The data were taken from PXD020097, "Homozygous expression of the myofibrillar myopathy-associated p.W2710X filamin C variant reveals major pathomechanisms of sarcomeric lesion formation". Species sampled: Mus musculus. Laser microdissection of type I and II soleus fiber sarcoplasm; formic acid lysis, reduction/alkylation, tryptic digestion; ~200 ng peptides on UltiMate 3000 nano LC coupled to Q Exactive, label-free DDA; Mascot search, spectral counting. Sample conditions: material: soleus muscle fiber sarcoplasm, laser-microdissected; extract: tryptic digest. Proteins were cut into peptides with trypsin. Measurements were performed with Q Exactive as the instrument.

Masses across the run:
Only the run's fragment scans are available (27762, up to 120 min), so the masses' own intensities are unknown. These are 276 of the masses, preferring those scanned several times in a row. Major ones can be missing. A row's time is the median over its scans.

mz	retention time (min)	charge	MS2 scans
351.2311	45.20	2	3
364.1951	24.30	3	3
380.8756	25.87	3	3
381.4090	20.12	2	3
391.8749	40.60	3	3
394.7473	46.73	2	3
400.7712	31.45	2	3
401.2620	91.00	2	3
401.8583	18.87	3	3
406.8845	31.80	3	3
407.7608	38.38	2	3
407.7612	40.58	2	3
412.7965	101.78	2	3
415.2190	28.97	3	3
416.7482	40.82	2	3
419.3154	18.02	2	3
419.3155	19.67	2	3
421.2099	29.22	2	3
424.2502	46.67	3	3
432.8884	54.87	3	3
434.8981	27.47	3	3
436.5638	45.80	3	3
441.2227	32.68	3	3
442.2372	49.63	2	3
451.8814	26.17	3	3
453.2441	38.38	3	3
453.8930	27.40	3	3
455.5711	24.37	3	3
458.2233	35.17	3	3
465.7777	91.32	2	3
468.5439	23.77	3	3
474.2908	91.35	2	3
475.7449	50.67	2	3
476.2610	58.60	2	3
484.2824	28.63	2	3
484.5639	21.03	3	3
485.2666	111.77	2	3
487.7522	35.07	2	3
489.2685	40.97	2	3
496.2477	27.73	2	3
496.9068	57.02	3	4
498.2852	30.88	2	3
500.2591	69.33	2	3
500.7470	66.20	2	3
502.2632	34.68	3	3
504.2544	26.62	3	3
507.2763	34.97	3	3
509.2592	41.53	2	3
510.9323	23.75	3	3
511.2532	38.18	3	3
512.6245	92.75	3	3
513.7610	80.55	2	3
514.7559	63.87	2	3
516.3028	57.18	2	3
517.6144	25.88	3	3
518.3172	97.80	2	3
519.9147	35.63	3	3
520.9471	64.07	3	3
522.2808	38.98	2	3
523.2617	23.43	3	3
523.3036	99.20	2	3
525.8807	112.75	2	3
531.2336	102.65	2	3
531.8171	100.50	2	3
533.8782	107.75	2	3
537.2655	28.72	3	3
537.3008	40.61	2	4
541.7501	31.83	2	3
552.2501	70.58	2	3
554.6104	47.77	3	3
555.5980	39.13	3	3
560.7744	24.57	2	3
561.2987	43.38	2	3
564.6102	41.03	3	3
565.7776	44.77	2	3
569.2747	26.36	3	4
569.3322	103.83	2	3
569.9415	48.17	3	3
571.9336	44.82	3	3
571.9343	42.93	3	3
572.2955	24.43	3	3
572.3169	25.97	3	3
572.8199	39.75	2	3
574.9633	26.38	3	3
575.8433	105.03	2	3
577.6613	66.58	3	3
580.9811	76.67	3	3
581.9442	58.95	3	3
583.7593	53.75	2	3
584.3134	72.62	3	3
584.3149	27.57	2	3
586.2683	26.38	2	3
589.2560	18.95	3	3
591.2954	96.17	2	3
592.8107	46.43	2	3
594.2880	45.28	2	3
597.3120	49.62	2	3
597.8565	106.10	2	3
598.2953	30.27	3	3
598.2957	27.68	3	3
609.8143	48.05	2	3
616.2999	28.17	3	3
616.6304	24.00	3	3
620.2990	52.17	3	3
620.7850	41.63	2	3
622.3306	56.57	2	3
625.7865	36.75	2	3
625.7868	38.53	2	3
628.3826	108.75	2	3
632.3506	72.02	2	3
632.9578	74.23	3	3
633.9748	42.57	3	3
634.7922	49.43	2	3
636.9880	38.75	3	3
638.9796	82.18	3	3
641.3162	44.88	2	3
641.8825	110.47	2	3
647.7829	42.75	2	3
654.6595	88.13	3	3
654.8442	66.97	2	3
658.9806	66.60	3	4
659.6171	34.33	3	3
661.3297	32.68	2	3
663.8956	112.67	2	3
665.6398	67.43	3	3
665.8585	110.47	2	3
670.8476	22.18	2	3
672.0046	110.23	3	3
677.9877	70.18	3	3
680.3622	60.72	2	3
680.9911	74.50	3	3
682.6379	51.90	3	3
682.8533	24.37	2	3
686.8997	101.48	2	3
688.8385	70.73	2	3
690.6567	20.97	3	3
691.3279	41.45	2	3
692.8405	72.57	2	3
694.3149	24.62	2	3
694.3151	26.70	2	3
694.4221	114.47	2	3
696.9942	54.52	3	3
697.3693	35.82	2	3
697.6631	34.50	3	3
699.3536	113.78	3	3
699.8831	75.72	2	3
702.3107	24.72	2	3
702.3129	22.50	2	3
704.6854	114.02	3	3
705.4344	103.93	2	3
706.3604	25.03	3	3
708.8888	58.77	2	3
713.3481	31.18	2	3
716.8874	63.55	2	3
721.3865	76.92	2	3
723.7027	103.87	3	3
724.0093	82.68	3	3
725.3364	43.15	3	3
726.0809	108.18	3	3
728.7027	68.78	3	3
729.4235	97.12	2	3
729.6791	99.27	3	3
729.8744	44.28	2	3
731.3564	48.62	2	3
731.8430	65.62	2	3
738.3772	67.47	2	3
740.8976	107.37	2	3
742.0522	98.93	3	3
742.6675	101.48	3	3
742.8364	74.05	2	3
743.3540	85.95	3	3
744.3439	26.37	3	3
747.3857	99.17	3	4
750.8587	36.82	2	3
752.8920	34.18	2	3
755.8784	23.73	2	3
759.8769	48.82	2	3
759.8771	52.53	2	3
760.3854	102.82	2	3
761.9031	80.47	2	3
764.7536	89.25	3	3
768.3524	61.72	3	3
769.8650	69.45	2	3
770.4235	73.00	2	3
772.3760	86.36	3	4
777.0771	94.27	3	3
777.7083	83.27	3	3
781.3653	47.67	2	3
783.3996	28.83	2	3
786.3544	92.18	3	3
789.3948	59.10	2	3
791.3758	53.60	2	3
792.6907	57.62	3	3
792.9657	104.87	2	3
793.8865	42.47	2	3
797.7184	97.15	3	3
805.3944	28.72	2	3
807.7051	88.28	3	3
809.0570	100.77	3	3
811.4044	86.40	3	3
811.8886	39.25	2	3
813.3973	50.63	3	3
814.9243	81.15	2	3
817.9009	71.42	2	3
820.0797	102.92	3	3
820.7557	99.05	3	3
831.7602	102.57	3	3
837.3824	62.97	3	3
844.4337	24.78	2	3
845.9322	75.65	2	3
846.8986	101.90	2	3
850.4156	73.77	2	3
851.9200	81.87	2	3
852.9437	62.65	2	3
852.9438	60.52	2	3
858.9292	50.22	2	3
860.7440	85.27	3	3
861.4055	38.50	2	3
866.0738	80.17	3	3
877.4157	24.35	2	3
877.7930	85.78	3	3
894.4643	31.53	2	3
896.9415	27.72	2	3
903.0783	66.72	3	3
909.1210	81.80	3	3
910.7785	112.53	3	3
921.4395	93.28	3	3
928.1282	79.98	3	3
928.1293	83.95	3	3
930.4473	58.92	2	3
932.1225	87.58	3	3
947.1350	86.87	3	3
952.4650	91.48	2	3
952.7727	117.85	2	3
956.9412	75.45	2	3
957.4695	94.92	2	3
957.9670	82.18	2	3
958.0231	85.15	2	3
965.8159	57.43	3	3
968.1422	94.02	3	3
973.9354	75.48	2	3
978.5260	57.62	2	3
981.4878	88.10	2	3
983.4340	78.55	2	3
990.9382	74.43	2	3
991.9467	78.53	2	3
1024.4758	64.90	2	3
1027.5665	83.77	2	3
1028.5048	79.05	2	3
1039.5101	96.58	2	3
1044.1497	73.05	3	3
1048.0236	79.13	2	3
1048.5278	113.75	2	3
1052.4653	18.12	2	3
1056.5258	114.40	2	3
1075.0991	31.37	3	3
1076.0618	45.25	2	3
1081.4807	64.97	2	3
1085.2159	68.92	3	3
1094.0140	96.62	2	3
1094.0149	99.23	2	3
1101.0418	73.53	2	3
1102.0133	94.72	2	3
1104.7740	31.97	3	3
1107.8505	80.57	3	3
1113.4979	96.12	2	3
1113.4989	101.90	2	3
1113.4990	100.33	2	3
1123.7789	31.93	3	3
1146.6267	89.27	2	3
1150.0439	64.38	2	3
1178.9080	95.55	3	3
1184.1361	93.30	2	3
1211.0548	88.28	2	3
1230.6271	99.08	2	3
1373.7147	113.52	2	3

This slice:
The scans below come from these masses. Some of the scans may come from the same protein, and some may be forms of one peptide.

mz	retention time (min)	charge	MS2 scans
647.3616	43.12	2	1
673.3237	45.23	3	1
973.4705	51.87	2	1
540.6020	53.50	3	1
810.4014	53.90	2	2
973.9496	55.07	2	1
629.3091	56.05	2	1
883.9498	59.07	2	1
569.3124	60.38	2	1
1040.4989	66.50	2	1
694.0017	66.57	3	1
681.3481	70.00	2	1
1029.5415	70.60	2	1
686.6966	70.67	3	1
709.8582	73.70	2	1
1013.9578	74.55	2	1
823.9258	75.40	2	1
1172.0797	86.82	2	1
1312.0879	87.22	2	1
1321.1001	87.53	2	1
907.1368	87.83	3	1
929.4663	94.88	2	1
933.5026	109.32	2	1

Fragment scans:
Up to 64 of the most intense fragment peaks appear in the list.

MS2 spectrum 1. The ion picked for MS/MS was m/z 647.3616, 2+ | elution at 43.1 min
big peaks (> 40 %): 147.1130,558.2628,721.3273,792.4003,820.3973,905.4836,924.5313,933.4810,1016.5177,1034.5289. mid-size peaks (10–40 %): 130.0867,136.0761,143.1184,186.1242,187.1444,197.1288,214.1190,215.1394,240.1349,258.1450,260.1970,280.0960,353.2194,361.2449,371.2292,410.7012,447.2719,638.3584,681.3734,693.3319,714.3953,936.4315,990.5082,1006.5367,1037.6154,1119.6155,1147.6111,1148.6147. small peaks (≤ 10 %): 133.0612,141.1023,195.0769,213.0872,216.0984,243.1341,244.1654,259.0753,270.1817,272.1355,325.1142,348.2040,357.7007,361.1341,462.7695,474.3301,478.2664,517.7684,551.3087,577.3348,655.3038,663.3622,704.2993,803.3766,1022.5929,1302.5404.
Proposed sequence: RDTGQYVLTLK, secure
Source protein: Titin (Ttn, A2ASS6)
Peak assignments: y1 +K at 147.1130, y2 +L at 260.1970, y3 +T at 361.2449, y4 +L at 474.3301, y9 at 1022.5929, b2 +RD at 272.1355, b5 +TGQ at 558.2628, b6 +Y at 721.3273, b7 +V at 820.3973, b7 2+ at 410.7012, b8 +L at 933.4810, b9 +T at 1034.5289, b9 2+ at 517.7684, b10 +L at 1147.6111, y1-NH3 at 130.0867, y10-H2O at 1119.6155, b6-NH3 at 704.2993, b7-NH3 at 803.3766, b9-H2O at 1016.5177, a6 at 693.3319, a7 at 792.4003, a8 at 905.4836, a9 at 1006.5367, prec-H2O 2+ at 638.3584, int(LT-CO) at 187.1444, int(LT-H2O) at 197.1288, int(LT) at 215.1394, imm(Y) at 136.0761, b10 M+1 at 1148.6147

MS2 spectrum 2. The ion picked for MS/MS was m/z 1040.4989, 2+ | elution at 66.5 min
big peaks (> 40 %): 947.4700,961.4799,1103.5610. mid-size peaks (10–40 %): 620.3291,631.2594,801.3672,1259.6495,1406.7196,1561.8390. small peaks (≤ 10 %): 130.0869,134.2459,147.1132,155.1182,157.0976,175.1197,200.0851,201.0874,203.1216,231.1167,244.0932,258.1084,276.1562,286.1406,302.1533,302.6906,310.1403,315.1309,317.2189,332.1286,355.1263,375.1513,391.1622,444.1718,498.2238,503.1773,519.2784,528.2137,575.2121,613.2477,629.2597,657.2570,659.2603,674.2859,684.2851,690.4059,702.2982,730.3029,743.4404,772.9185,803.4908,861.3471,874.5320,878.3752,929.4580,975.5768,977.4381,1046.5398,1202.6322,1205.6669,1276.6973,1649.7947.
Proposed sequence: VMAENEFGVGVPTETSDAVK, secure
Source protein: Titin (Ttn, A2ASS6)
Peak assignments: y1 +K at 147.1132, y3 +AV at 317.2189, y5 +SD at 519.2784, y6 +T at 620.3291, y9 +PTE at 947.4700, y10 +V at 1046.5398, y11 +G at 1103.5610, y12 +V at 1202.6322, y13 +G at 1259.6495, y14 +F at 1406.7196, y16 +NE at 1649.7947, b2 +VM at 231.1167, b3 +A at 302.1533, b6 +ENE at 674.2859, b8 +FG at 878.3752, b9 +V at 977.4381, y1-NH3 at 130.0869, y9-H2O at 929.4580, b5-NH3 at 528.2137, b6-NH3 at 657.2570, b8-NH3 at 861.3471, a2 at 203.1216, int(GV) at 157.0976, int(AE) at 201.0874, int(EN) at 244.0932, int(DAV) at 286.1406, int(AEN) at 315.1309, int(MAE) at 332.1286, int(TSDA) at 375.1513, int(NEF) at 391.1622, int(AENE) at 444.1718, int(PTETSD) at 631.2594

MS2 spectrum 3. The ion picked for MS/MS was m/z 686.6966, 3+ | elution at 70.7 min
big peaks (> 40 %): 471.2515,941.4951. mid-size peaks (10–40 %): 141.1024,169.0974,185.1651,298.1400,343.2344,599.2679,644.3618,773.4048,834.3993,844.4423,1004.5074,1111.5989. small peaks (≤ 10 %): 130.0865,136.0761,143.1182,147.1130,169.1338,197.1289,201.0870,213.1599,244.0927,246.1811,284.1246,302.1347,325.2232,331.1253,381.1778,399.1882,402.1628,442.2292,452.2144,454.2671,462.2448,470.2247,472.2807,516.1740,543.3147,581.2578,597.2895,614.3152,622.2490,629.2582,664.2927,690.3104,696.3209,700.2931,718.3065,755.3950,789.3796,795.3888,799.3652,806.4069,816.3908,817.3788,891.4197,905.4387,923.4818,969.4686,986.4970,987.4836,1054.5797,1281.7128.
Proposed sequence: VLASNEYGIGLPAETAEPVK, secure
Source protein: Titin (Ttn, A2ASS6)
Peak assignments: y1 +K at 147.1130, y2 +V at 246.1811, y3 +P at 343.2344, y4 +E at 472.2807, y5 +A at 543.3147, y6 +T at 644.3618, y7 +E at 773.4048, y8 +A at 844.4423, y9 +P at 941.4951, y9 2+ at 471.2515, y10 +L at 1054.5797, y11 +G at 1111.5989, y13 +GI at 1281.7128, b2 +VL at 213.1599, b6 at 614.3152, b8 +YG at 834.3993, b10 +IG at 1004.5074, y1-NH3 at 130.0865, y3-H2O at 325.2232, y4-H2O at 454.2671, y7-H2O at 755.3950, y9-H2O 2+ at 462.2448, b6-NH3 at 597.2895, b8-H2O at 816.3908, b8-NH3 at 817.3788, b10-H2O at 986.4970, b10-NH3 at 987.4836, a2 at 185.1651, a8 at 806.4069, int(PA-CO) at 141.1024, int(PA) at 169.0974, int(PV-CO) at 169.1338, int(PV) at 197.1289, int(AE) at 201.0870, int(NE) at 244.0927, int(AET-H2O) at 284.1246, int(PAE) at 298.1400, int(AET) at 302.1347, int(SNE) at 331.1253, int(PAET) at 399.1882, int(ASNE) at 402.1628, int(PAETA) at 470.2247, int(PAETAE) at 599.2679, imm(Y) at 136.0761

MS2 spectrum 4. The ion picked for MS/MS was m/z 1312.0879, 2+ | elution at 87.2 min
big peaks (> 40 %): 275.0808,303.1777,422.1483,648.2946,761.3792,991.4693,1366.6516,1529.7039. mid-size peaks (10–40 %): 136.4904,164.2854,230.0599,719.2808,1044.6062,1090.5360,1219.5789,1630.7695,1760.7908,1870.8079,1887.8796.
Proposed sequence: C[+57.0215]NFTNVQETYFEVTELTEDQR, secure
Source protein: Titin (Ttn, A2ASS6)
Peak assignments: y2 +QR at 303.1777, y5 +TED at 648.2946, y6 +L at 761.3792, y8 +TE at 991.4693, y9 +V at 1090.5360, y10 +E at 1219.5789, y11 +F at 1366.6516, y12 +Y at 1529.7039, y13 +T at 1630.7695, b2 +C[+57.0215]N at 275.0808, b3 +F at 422.1483, b6-NH3 at 719.2808

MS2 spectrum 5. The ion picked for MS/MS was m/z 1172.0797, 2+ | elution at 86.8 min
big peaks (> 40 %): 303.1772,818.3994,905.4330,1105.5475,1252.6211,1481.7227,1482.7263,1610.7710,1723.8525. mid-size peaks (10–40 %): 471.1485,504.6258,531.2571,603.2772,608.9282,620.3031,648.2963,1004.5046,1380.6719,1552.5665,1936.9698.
Proposed sequence: ASFTNVIETQFTVSGLTEDQR, secure
Source protein: Titin (Ttn, A2ASS6)
Peak assignments: y2 +QR at 303.1772, y5 +TED at 648.2963, y7 +GL at 818.3994, y8 +S at 905.4330, y9 +V at 1004.5046, y10 +T at 1105.5475, y11 +F at 1252.6211, y12 +Q at 1380.6719, y13 +T at 1481.7227, y14 +E at 1610.7710, y15 +I at 1723.8525, y17 +NV at 1936.9698, b6 at 620.3031, b6-NH3 at 603.2772, y13 M+1 at 1482.7263

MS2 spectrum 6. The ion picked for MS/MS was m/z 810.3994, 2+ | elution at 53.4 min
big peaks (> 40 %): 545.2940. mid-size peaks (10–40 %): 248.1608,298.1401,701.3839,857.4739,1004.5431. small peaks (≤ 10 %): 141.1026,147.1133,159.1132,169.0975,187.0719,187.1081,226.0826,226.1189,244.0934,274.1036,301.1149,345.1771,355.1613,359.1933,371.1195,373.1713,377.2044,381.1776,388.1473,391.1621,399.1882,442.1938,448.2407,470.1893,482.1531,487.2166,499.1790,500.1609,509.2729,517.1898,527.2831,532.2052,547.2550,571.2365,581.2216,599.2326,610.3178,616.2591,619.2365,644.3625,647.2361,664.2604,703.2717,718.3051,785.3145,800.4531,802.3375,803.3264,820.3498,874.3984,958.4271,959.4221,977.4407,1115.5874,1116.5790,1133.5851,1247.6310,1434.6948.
Proposed sequence: VSGENEFGVGVPAETK, secure
Source protein: Titin (Ttn, A2ASS6)
Peak assignments: y1 +K at 147.1133, y2 +T at 248.1608, y3 +E at 377.2044, y4 +A at 448.2407, y5 +P at 545.2940, y6 +V at 644.3625, y7 +G at 701.3839, y8 +V at 800.4531, y9 +G at 857.4739, y10 +F at 1004.5431, y11 +E at 1133.5851, y12 +N at 1247.6310, b2 +VS at 187.1081, b4 +GE at 373.1713, b5 +N at 487.2166, b6 +E at 616.2591, b8 +FG at 820.3498, y3-H2O at 359.1933, y5-H2O at 527.2831, b2-H2O at 169.0975, b3-H2O at 226.1189, b4-H2O at 355.1613, b5-NH3 at 470.1893, b6-NH3 at 599.2326, b8-H2O at 802.3375, b8-NH3 at 803.3264, b10-H2O at 958.4271, a2 at 159.1132, a4 at 345.1771, int(GE) at 187.0719, int(EN-H2O) at 226.0826, int(EN) at 244.0934, int(SGE) at 274.1036, int(PAE) at 298.1401, int(GEN) at 301.1149, int(SGEN) at 388.1473, int(NEF) at 391.1621, int(PAET) at 399.1882

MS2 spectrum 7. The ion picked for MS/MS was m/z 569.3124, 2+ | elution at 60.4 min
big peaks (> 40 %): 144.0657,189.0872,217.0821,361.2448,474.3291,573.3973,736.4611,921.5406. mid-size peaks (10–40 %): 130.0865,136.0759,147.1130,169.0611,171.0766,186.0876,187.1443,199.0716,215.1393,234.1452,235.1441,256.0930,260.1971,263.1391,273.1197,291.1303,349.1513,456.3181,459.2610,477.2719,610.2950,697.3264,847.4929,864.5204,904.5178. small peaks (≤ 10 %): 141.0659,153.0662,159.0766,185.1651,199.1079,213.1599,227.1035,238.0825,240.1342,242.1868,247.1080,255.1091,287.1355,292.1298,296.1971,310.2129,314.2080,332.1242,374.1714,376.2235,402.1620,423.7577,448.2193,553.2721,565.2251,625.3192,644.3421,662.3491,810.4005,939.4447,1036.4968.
Against scan 1, the neutral mass is about 156.10 Da lighter. Recurring here: that scan's y1, y2, y3 and y4. Shifted by that mass: that scan's b5 to 402.1620 (b4 here), b6 to 565.2251 (b5 here).
Proposed sequence: DTGQYVLTLK, secure
Source protein: Titin (Ttn, A2ASS6)
Peak assignments: y1 +K at 147.1130, y2 +L at 260.1971, y3 +T at 361.2448, y4 +L at 474.3291, y5 +V at 573.3973, y6 +Y at 736.4611, y7 +Q at 864.5204, y8 +G at 921.5406, b2 +DT at 217.0821, b4 +GQ at 402.1620, b5 +Y at 565.2251, y1-NH3 at 130.0865, y2-H2O at 242.1868, y4-H2O at 456.3181, y7-NH3 at 847.4929, y7-H2O 2+ at 423.7577, y8-NH3 at 904.5178, b2-H2O at 199.0716, b3-H2O at 256.0930, a2 at 189.0872, int(TG-H2O) at 141.0659, int(TG) at 159.0766, int(GQ) at 186.0876, int(LT-CO) at 187.1443, int(LT) at 215.1393, int(YV-CO) at 235.1441, int(YV) at 263.1391, int(TGQ) at 287.1355, int(QY) at 292.1298, int(VLT-H2O) at 296.1971, int(VLT) at 314.2080, int(GQY) at 349.1513, int(YVL) at 376.2235, int(GQYV) at 448.2193, int(YVLT) at 477.2719, imm(Y) at 136.0759
Likely also present: VLNASAIPEGQYIDSK, charge 3, m/z 568.96; its peaks: b2 at 213.1599, y2 at 234.1452, y5 at 625.3192, y7 at 810.4005, y8 at 939.4447, y9 at 1036.4968

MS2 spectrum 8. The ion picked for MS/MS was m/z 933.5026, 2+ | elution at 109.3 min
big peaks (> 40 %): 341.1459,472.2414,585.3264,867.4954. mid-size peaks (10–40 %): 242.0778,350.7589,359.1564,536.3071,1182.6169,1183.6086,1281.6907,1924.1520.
Proposed sequence: [+57.0215]-DSVLLVWEPPIIDGGAK, uncertain
Source protein: Titin (Ttn, A2ASS6), if the peptide is right
Peak assignments: y9 at 867.4954, y11 +WE at 1182.6169, y12 +V at 1281.6907, b3 +[+57.0215]-DSV at 359.1564, b4 +L at 472.2414, b5 +L at 585.3264, b2-H2O at 242.0778, b3-H2O at 341.1459, int(PPIID) at 536.3071

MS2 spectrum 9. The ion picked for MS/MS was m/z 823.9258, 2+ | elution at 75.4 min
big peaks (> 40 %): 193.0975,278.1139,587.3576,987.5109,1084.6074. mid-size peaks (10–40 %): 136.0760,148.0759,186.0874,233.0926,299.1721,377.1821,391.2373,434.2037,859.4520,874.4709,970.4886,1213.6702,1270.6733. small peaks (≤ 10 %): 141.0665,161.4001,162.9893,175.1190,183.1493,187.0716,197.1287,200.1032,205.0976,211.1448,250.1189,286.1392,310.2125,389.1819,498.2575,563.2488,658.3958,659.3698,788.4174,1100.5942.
Proposed sequence: [+57.0215]-YGVGEPLESAPVLMK, favoured
Source protein: Titin (Ttn, A2ASS6), if the peptide is right
Peak assignments: y3 +LMK at 391.2373, y5 +PV at 587.3576, y6 +A at 658.3958, y8 +ES at 874.4709, y10 +PL at 1084.6074, y12 +GE at 1270.6733, b2 +[+57.0215]-YG at 278.1139, b3 +V at 377.1821, b4 +G at 434.2037, b5 +E at 563.2488, a1 at 193.0975, a2 at 250.1189, int(PL-CO) at 183.1493, int(GE) at 187.0716, int(PV) at 197.1287, int(PL) at 211.1448, int(VGE) at 286.1392, int(PVL) at 310.2125, int(PLESA) at 498.2575, imm(Y) at 136.0760

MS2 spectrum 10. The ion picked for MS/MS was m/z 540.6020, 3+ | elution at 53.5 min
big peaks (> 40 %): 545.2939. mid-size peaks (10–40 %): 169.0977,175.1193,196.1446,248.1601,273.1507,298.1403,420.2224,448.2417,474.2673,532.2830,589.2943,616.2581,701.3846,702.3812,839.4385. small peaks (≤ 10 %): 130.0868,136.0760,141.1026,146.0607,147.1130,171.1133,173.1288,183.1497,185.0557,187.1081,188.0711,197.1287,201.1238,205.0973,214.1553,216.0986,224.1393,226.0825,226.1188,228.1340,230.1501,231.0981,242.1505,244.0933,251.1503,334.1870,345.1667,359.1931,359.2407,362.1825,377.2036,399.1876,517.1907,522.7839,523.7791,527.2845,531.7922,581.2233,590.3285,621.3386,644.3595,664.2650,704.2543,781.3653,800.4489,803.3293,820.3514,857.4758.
Same neutral mass as scan 6, at another charge and at about the same time. The peaks in common include scan 6's y2, y3, y4, y5, y6, y7, y8 and y9.
Proposed sequence: VSGENEFGVGVPAETK, secure
Source protein: Titin (Ttn, A2ASS6)
Peak assignments: y1 +K at 147.1130, y2 +T at 248.1601, y3 +E at 377.2036, y4 +A at 448.2417, y5 +P at 545.2939, y5 2+ at 273.1507, y6 +V at 644.3595, y7 +G at 701.3846, y8 +V at 800.4489, y9 +G at 857.4758, b2 +VS at 187.1081, b6 at 616.2581, b8 +FG at 820.3514, y1-NH3 at 130.0868, y2-H2O at 230.1501, y3-H2O at 359.1931, y5-H2O at 527.2845, b2-H2O at 169.0977, b3-H2O at 226.1188, b8-NH3 at 803.3293, int(VP) at 197.1287, int(FG) at 205.0973, int(EN-CO) at 216.0986, int(EN-H2O) at 226.0825, int(ET) at 231.0981, int(EN) at 244.0933, int(PAE) at 298.1403, int(PAET) at 399.1876

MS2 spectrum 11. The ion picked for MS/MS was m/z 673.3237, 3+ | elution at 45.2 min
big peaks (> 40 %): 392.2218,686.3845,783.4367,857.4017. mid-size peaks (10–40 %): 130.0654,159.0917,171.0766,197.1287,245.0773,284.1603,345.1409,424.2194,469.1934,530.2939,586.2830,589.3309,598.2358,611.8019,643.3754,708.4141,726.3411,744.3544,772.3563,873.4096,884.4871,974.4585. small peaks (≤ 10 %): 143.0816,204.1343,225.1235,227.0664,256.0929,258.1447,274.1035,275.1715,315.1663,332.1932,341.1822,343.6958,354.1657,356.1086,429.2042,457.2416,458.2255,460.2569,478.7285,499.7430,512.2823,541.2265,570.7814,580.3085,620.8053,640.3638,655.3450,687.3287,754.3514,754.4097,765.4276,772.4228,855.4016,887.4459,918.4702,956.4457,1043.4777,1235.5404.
Proposed sequence: KAAADEWTTC[+57.0215]TPPSGLQGK, secure
Source protein: Titin (Ttn, A2ASS6)
Peak assignments: y2 +GK at 204.1343, y3 +Q at 332.1932, y6 +SGL at 589.3309, y7 +P at 686.3845, y7 2+ at 343.6958, y8 +P at 783.4367, y8 2+ at 392.2218, y9 +T at 884.4871, b5 at 457.2416, b6 +E at 586.2830, b7 +W at 772.3563, b8 +T at 873.4096, b9 +T at 974.4585, b11 +C[+57.0215]T at 1235.5404, y3-NH3 at 315.1663, y8-H2O at 765.4276, b7-H2O at 754.3514, b8-H2O at 855.4016, b9-H2O at 956.4457, b9-H2O 2+ at 478.7285, int(AA) at 143.0816, int(DE-H2O) at 227.0664, int(DE) at 245.0773, int(SGL) at 258.1447, int(PPSGLQ) at 580.3085, imm(W) at 159.0917

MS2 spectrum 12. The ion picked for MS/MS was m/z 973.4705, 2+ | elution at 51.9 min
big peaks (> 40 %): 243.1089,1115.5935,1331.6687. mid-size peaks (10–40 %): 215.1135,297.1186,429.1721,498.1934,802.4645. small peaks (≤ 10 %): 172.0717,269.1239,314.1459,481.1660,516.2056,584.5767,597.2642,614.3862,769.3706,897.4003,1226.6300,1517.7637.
Proposed sequence: [+57.0215]-NAADSVSEPSESTGPITVK, probable
Source protein: Titin (Ttn, A2ASS6)
Peak assignments: y6 at 614.3862, y8 +ST at 802.4645, y11 +PSE at 1115.5935, y13 +SE at 1331.6687, y15 +SV at 1517.7637, b1 +[+57.0215]-N at 172.0717, b2 +A at 243.1089, b3 +A at 314.1459, b4 +D at 429.1721, b5 +S at 516.2056, y12-H2O at 1226.6300, b3-NH3 at 297.1186, b5-H2O at 498.1934, b6-H2O at 597.2642, a2 at 215.1135

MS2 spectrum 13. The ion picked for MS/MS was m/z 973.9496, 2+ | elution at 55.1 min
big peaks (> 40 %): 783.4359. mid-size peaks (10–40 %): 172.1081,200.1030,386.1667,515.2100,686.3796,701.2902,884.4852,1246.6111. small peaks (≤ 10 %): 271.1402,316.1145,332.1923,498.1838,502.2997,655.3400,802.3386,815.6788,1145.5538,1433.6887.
Relative to scan 11, this peptide measures about 71.06 Da lighter. Recurring here: scan 11's y3, y7, y8 and y9. Shifted by that mass: that scan's b5 to 386.1667 (b4 here), b6 to 515.2100 (b5 here), b7 to 701.2902 (b6 here), b8 to 802.3386 (b7 here).
Proposed sequence: [+57.0215]-AAADEWTTC[+57.0215]TPPSGLQGK, favoured
Source protein: Titin (Ttn, A2ASS6), if the peptide is right
Peak assignments: y3 +QGK at 332.1923, y5 +GL at 502.2997, y7 +PS at 686.3796, y8 +P at 783.4359, y9 +T at 884.4852, y11 +TC[+57.0215] at 1145.5538, y12 +T at 1246.6111, b2 +[+57.0215]-AA at 200.1030, b3 +A at 271.1402, b4 +D at 386.1667, b5 +E at 515.2100, b6 +W at 701.2902, b7 +T at 802.3386, a2 at 172.1081, int(ADE) at 316.1145

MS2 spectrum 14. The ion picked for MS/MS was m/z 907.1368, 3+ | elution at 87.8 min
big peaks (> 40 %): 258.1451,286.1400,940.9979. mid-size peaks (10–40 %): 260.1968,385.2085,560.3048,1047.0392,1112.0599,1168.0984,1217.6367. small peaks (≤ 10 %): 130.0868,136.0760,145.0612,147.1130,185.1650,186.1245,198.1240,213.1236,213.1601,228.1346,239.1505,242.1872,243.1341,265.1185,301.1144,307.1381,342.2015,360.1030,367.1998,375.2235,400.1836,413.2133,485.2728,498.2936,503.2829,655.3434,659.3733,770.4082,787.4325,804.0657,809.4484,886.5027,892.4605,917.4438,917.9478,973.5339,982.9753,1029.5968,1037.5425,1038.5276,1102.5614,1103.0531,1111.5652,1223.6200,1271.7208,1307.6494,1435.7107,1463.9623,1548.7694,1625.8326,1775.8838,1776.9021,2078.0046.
Proposed sequence: [+57.0215]-DLVIEPDVRPAFSSYSVQVGQDLK, favoured
Source protein: Titin (Ttn, A2ASS6), if the peptide is right
Peak assignments: y1 +K at 147.1130, y2 +L at 260.1968, y3 +D at 375.2235, y4 +Q at 503.2829, y5 +G at 560.3048, y6 +V at 659.3733, y7 +Q at 787.4325, y8 +V at 886.5027, y9 +S at 973.5339, y11 +SY at 1223.6200, y15 at 1625.8326, y17 2+ +VR at 940.9979, y19 2+ +PD at 1047.0392, y20 2+ +E at 1111.5652, y21 2+ +I at 1168.0984, y22 2+ +V at 1217.6367, b2 +[+57.0215]-DL at 286.1400, b3 +V at 385.2085, b4 +I at 498.2936, y1-NH3 at 130.0868, y2-H2O at 242.1872, y4-H2O at 485.2728, y7-NH3 at 770.4082, y19-NH3 2+ at 1038.5276, y20-H2O 2+ at 1102.5614, y20-NH3 2+ at 1103.0531, b3-H2O at 367.1998, a1 at 145.0612, a2 at 258.1451, int(LV-CO) at 185.1650, int(LV) at 213.1601, int(VQ) at 228.1346, int(IE) at 243.1341, int(GQD) at 301.1144, int(VIE) at 342.2015, int(VGQD) at 400.1836, int(QVGQ) at 413.2133, imm(Y) at 136.0760, y20 2+ M+1 at 1112.0599

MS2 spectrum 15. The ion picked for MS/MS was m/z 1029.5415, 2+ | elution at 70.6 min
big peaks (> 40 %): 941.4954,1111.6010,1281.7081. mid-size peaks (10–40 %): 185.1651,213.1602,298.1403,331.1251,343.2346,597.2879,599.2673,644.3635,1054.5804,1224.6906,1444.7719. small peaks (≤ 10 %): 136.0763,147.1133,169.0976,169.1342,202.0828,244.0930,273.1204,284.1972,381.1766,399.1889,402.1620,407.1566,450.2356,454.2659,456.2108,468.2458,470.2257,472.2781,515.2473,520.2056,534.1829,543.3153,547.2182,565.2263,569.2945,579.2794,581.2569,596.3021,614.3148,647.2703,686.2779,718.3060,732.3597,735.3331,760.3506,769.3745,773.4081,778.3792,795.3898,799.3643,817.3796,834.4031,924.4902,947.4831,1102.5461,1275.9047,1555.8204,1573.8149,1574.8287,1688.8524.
The same neutral mass as scan 3, at another charge and at about the same time. The peaks in common include scan 3's y4, y5, y6, y7, y9, y10, y11 and y13.
Proposed sequence: VLASNEYGIGLPAETAEPVK, secure
Source protein: Titin (Ttn, A2ASS6)
Peak assignments: y1 +K at 147.1133, y3 +PV at 343.2346, y4 +E at 472.2781, y5 +A at 543.3153, y6 +T at 644.3635, y7 +E at 773.4081, y9 +PA at 941.4954, y10 +L at 1054.5804, y11 +G at 1111.6010, y12 +I at 1224.6906, y13 +G at 1281.7081, y14 +Y at 1444.7719, y15 +E at 1573.8149, b2 +VL at 213.1602, b3 +A at 284.1972, b6 +SNE at 614.3148, b8 +YG at 834.4031, b9 +I at 947.4831, y4-H2O at 454.2659, b5-NH3 at 468.2458, b6-H2O at 596.3021, b6-NH3 at 597.2879, b7-NH3 at 760.3506, b8-NH3 at 817.3796, a2 at 185.1651, int(PA) at 169.0976, int(SN) at 202.0828, int(NE) at 244.0930, int(ASN) at 273.1204, int(PAE) at 298.1403, int(SNE) at 331.1251, int(PAET) at 399.1889, int(ASNE) at 402.1620, int(NEY) at 407.1566, int(PAETA) at 470.2257, int(PAETAE) at 599.2673, imm(Y) at 136.0763, y15 M+1 at 1574.8287

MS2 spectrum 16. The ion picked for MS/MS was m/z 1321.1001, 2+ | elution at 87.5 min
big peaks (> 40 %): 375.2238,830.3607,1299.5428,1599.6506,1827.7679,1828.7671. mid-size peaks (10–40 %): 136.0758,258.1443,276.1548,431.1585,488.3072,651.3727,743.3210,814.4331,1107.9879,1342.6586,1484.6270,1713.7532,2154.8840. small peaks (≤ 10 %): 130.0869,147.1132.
Proposed sequence: C[+39.9949]SLSWGRPQEDGGADIDYYIVEK, favoured
Source protein: Titin (Ttn, A2ASS6), if the peptide is right
Peak assignments: y1 +K at 147.1132, y2 +E at 276.1548, y3 +V at 375.2238, y4 +I at 488.3072, y5 +Y at 651.3727, y6 +Y at 814.4331, y12 at 1342.6586, b4 at 431.1585, b7 +WGR at 830.3607, b11 at 1299.5428, b14 +GGA at 1484.6270, b15 +D at 1599.6506, b17 +ID at 1827.7679, y1-NH3 at 130.0869, y2-H2O at 258.1443, imm(Y) at 136.0758, b17 M+1 at 1828.7671

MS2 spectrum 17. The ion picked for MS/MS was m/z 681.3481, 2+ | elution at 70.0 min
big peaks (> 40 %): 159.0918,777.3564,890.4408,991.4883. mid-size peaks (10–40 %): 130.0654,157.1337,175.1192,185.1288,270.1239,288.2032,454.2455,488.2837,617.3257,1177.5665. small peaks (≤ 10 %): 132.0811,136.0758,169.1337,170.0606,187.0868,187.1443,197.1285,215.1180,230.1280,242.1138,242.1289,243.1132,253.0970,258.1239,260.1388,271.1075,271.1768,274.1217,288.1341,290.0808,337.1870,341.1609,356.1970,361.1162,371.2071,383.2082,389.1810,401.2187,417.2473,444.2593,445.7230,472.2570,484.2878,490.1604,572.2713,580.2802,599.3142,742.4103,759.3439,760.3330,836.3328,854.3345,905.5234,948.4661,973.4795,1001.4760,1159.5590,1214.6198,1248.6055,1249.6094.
Proposed sequence: LAWTIC[+57.0215]EAELR, secure
Source protein: Titin (Ttn, A2ASS6)
Peak assignments: y1 +R at 175.1192, y2 +L at 288.2032, y3 +E at 417.2473, y4 +A at 488.2837, y5 +E at 617.3257, y6 +C[+57.0215] at 777.3564, y6 2+ at 389.1810, y7 +I at 890.4408, y7 2+ at 445.7230, y8 +T at 991.4883, y9 +W at 1177.5665, y10 +A at 1248.6055, b2 +LA at 185.1288, b3 +W at 371.2071, b4 +T at 472.2570, y2-NH3 at 271.1768, y5-H2O at 599.3142, y6-H2O at 759.3439, y6-NH3 at 760.3330, y8-H2O at 973.4795, y9-H2O at 1159.5590, y9-H2O 2+ at 580.2802, b4-H2O at 454.2455, a2 at 157.1337, a4 at 444.2593, int(AW-CO) at 230.1280, int(AW) at 258.1239, int(WT-CO) at 260.1388, int(WT-H2O) at 270.1239, int(IC[+57.0215]) at 274.1217, int(WT) at 288.1341, int(C[+57.0215]E) at 290.0808, int(C[+57.0215]EA) at 361.1162, int(WTI-H2O) at 383.2082, int(WTI) at 401.2187, int(C[+57.0215]EAE) at 490.1604, imm(W) at 159.0918, y10 M+1 at 1249.6094

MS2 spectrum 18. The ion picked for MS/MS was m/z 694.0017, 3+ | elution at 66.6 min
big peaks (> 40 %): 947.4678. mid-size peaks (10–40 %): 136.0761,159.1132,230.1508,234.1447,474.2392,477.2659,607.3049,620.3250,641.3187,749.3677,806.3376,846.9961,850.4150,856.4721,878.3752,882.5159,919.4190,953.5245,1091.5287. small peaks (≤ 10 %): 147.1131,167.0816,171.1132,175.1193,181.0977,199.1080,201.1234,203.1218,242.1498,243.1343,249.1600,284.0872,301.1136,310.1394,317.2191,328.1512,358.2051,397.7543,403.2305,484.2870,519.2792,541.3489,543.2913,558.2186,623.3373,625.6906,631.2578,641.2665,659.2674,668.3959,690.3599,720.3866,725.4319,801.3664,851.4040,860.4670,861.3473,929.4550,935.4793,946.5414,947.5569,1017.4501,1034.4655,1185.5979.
The same neutral mass as scan 2, in a different charge state and at about the same time. Recurring here: scan 2's b8, y1, y3, y5, y6 and y9.
Proposed sequence: VMAENEFGVGVPTETSDAVK, probable
Source protein: Titin (Ttn, A2ASS6)
Peak assignments: y1 +K at 147.1131, y3 +AV at 317.2191, y3 2+ at 159.1132, y5 +SD at 519.2792, y6 +T at 620.3250, y7 +E at 749.3677, y8 +T at 850.4150, y9 +P at 947.4678, y9 2+ at 474.2392, b8 at 878.3752, b10 +VG at 1034.4655, y9-H2O at 929.4550, y12-NH3 at 1185.5979, b8-NH3 at 861.3473, a2 at 203.1218, int(PTE-H2O) at 310.1394, int(PTE) at 328.1512, int(PTETSD) at 631.2578

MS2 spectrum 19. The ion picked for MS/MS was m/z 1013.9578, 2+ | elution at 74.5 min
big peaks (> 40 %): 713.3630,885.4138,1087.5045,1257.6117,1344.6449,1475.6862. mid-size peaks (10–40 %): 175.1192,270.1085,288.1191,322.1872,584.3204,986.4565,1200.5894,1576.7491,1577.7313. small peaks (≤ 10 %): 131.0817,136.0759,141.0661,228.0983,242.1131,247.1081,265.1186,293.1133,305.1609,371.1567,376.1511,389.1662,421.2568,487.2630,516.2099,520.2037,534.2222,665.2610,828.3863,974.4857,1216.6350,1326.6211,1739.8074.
Proposed sequence: GTEYTMSGLTTGDEYVFR, secure
Source protein: Titin (Ttn, A2ASS6)
Peak assignments: y1 +R at 175.1192, y2 +F at 322.1872, y3 +V at 421.2568, y4 +Y at 584.3204, y5 +E at 713.3630, y6 +D at 828.3863, y7 +G at 885.4138, y8 +T at 986.4565, y9 +T at 1087.5045, y10 +L at 1200.5894, y11 +G at 1257.6117, y12 +S at 1344.6449, y13 +M at 1475.6862, y15 +YT at 1739.8074, b3 +GTE at 288.1191, y2-NH3 at 305.1609, b2-H2O at 141.0661, b3-H2O at 270.1085, b5-H2O at 534.2222, b6-H2O at 665.2610, a2 at 131.0817, int(YT-H2O) at 247.1081, int(YT) at 265.1186, int(EY) at 293.1133, imm(Y) at 136.0759

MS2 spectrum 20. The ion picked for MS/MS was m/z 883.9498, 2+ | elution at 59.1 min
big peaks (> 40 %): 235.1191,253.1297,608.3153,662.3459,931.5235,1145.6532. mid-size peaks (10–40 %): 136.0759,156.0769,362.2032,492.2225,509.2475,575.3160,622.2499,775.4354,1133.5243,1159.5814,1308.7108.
Proposed sequence: TDGGQYTLK[+27.9949]LSNVGGTK, uncertain
Source protein: Titin (Ttn, A2ASS6), if the peptide is right
Peak assignments: y4 at 362.2032, y6 +NV at 575.3160, y7 +S at 662.3459, y8 +L at 775.4354, y9 +K[+27.9949] at 931.5235, y11 +TL at 1145.6532, y12 +Y at 1308.7108, b6 at 622.2499, imm(Y) at 136.0759

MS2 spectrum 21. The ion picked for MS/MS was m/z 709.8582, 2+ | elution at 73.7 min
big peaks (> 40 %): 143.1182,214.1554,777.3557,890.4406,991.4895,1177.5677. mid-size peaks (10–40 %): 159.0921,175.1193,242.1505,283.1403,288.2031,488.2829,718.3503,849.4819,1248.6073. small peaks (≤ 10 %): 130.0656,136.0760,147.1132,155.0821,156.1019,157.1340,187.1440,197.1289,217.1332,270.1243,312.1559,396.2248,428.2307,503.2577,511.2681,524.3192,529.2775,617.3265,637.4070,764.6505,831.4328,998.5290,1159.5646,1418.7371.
Relative to scan 17, the neutral mass is about 57.02 Da heavier. Recurring here: that scan's y2, y4, y5, y6, y7, y8, y9 and y10. Moved by the same mass: scan 17's b2 to 242.1505, b3 to 428.2307, b4 to 529.2775.
Proposed sequence: [+57.0215]-LAWTIC[+57.0215]EAELR, favoured
Source protein: Titin (Ttn, A2ASS6), if the peptide is right
Peak assignments: y1 +R at 175.1193, y2 +L at 288.2031, y4 +AE at 488.2829, y5 +E at 617.3265, y6 +C[+57.0215] at 777.3557, y7 +I at 890.4406, y8 +T at 991.4895, y9 +W at 1177.5677, y10 +A at 1248.6073, b2 +[+57.0215]-LA at 242.1505, b3 +W at 428.2307, b4 +T at 529.2775, y9-H2O at 1159.5646, b4-H2O at 511.2681, a1 at 143.1182, a2 at 214.1554, imm(W) at 159.0921

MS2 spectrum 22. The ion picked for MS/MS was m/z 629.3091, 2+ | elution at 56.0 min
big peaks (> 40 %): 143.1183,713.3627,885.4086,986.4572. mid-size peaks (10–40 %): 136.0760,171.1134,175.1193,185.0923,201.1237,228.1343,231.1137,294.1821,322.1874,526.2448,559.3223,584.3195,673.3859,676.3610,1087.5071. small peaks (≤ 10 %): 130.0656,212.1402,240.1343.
Relative to scan 19, this peptide measures about 769.30 Da lighter. The peaks in common include scan 19's y1, y2, y4, y5, y7, y8 and y9.
Proposed sequence: GLTTGDEYVFR, secure
Source protein: Titin (Ttn, A2ASS6)
Peak assignments: y1 +R at 175.1193, y2 +F at 322.1874, y4 +YV at 584.3195, y5 +E at 713.3627, y7 +GD at 885.4086, y8 +T at 986.4572, y9 +T at 1087.5071, b2 +GL at 171.1134, a2 at 143.1183, imm(Y) at 136.0760

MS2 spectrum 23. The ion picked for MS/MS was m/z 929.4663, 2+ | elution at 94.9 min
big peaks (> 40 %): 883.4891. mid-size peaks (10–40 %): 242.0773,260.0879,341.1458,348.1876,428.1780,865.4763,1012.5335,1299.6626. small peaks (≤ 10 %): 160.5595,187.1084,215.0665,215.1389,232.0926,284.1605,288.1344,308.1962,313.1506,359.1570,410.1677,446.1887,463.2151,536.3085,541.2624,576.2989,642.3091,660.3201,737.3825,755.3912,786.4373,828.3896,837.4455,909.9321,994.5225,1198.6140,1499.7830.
Proposed sequence: [+57.0215]-DSVSITWEPPLLDGGSK, favoured
Source protein: Titin (Ttn, A2ASS6), if the peptide is right
Peak assignments: y4 at 348.1876, y5 +D at 463.2151, y6 +L at 576.2989, y8 +PL at 786.4373, y9 +P at 883.4891, y10 +E at 1012.5335, y11 +W at 1198.6140, y12 +T at 1299.6626, y14 +SI at 1499.7830, b2 +[+57.0215]-DS at 260.0879, b3 +V at 359.1570, b4 +S at 446.1887, b6 +IT at 660.3201, y9-H2O at 865.4763, y10-H2O at 994.5225, b2-H2O at 242.0773, b3-H2O at 341.1458, b4-H2O at 428.1780, b5-H2O at 541.2624, b6-H2O at 642.3091, b7-H2O at 828.3896, a2 at 232.0926, int(SV) at 187.1084, int(IT) at 215.1389, int(TW) at 288.1344, int(PPL) at 308.1962, int(PPLLD) at 536.3085

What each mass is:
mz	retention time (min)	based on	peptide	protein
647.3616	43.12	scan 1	RDTGQYVLTLK	Ttn
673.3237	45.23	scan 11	KAAADEWTTC[+57.0215]TPPSGLQGK	Ttn
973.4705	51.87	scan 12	[+57.0215]-NAADSVSEPSESTGPITVK	Ttn
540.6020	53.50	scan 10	VSGENEFGVGVPAETK	Ttn
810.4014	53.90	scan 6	VSGENEFGVGVPAETK	Ttn
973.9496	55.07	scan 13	[+57.0215]-AAADEWTTC[+57.0215]TPPSGLQGK (uncertain)	Ttn, if the peptide is right
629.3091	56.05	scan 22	GLTTGDEYVFR	Ttn
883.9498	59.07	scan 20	TDGGQYTLK[+27.9949]LSNVGGTK (only a guess)	Ttn, if the peptide is right
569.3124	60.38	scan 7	DTGQYVLTLK	Ttn
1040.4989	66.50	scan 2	VMAENEFGVGVPTETSDAVK	Ttn
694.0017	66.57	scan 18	VMAENEFGVGVPTETSDAVK	Ttn
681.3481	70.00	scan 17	LAWTIC[+57.0215]EAELR	Ttn
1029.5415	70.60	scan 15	VLASNEYGIGLPAETAEPVK	Ttn
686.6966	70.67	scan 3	VLASNEYGIGLPAETAEPVK	Ttn
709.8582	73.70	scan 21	[+57.0215]-LAWTIC[+57.0215]EAELR (uncertain)	Ttn, if the peptide is right
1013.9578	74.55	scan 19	GTEYTMSGLTTGDEYVFR	Ttn
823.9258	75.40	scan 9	[+57.0215]-YGVGEPLESAPVLMK (uncertain)	Ttn, if the peptide is right
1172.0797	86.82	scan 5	ASFTNVIETQFTVSGLTEDQR	Ttn
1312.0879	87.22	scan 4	C[+57.0215]NFTNVQETYFEVTELTEDQR	Ttn
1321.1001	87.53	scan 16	C[+39.9949]SLSWGRPQEDGGADIDYYIVEK (uncertain)	Ttn, if the peptide is right
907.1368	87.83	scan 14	[+57.0215]-DLVIEPDVRPAFSSYSVQVGQDLK (uncertain)	Ttn, if the peptide is right
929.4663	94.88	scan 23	[+57.0215]-DSVSITWEPPLLDGGSK (uncertain)	Ttn, if the peptide is right
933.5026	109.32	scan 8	[+57.0215]-DSVLLVWEPPIIDGGAK (only a guess)	Ttn, if the peptide is right

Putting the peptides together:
- Scans 1, 2, 3, 4, 5, 6, 7, 10, 11, 12, 15, 17, 18, 19 and 22: 12 peptides of Titin (Ttn, A2ASS6). These scans cover residues 25359-25379, 25978-25997, 26832-26850, 27061-27080, 27523-27543, 27552-27570, 27644-27654, 27717-27727, 27928-27945 and 28140-28155 of its 35213 residues. Scans 8, 9, 13, 14, 16, 20, 21 and 23 may belong here too.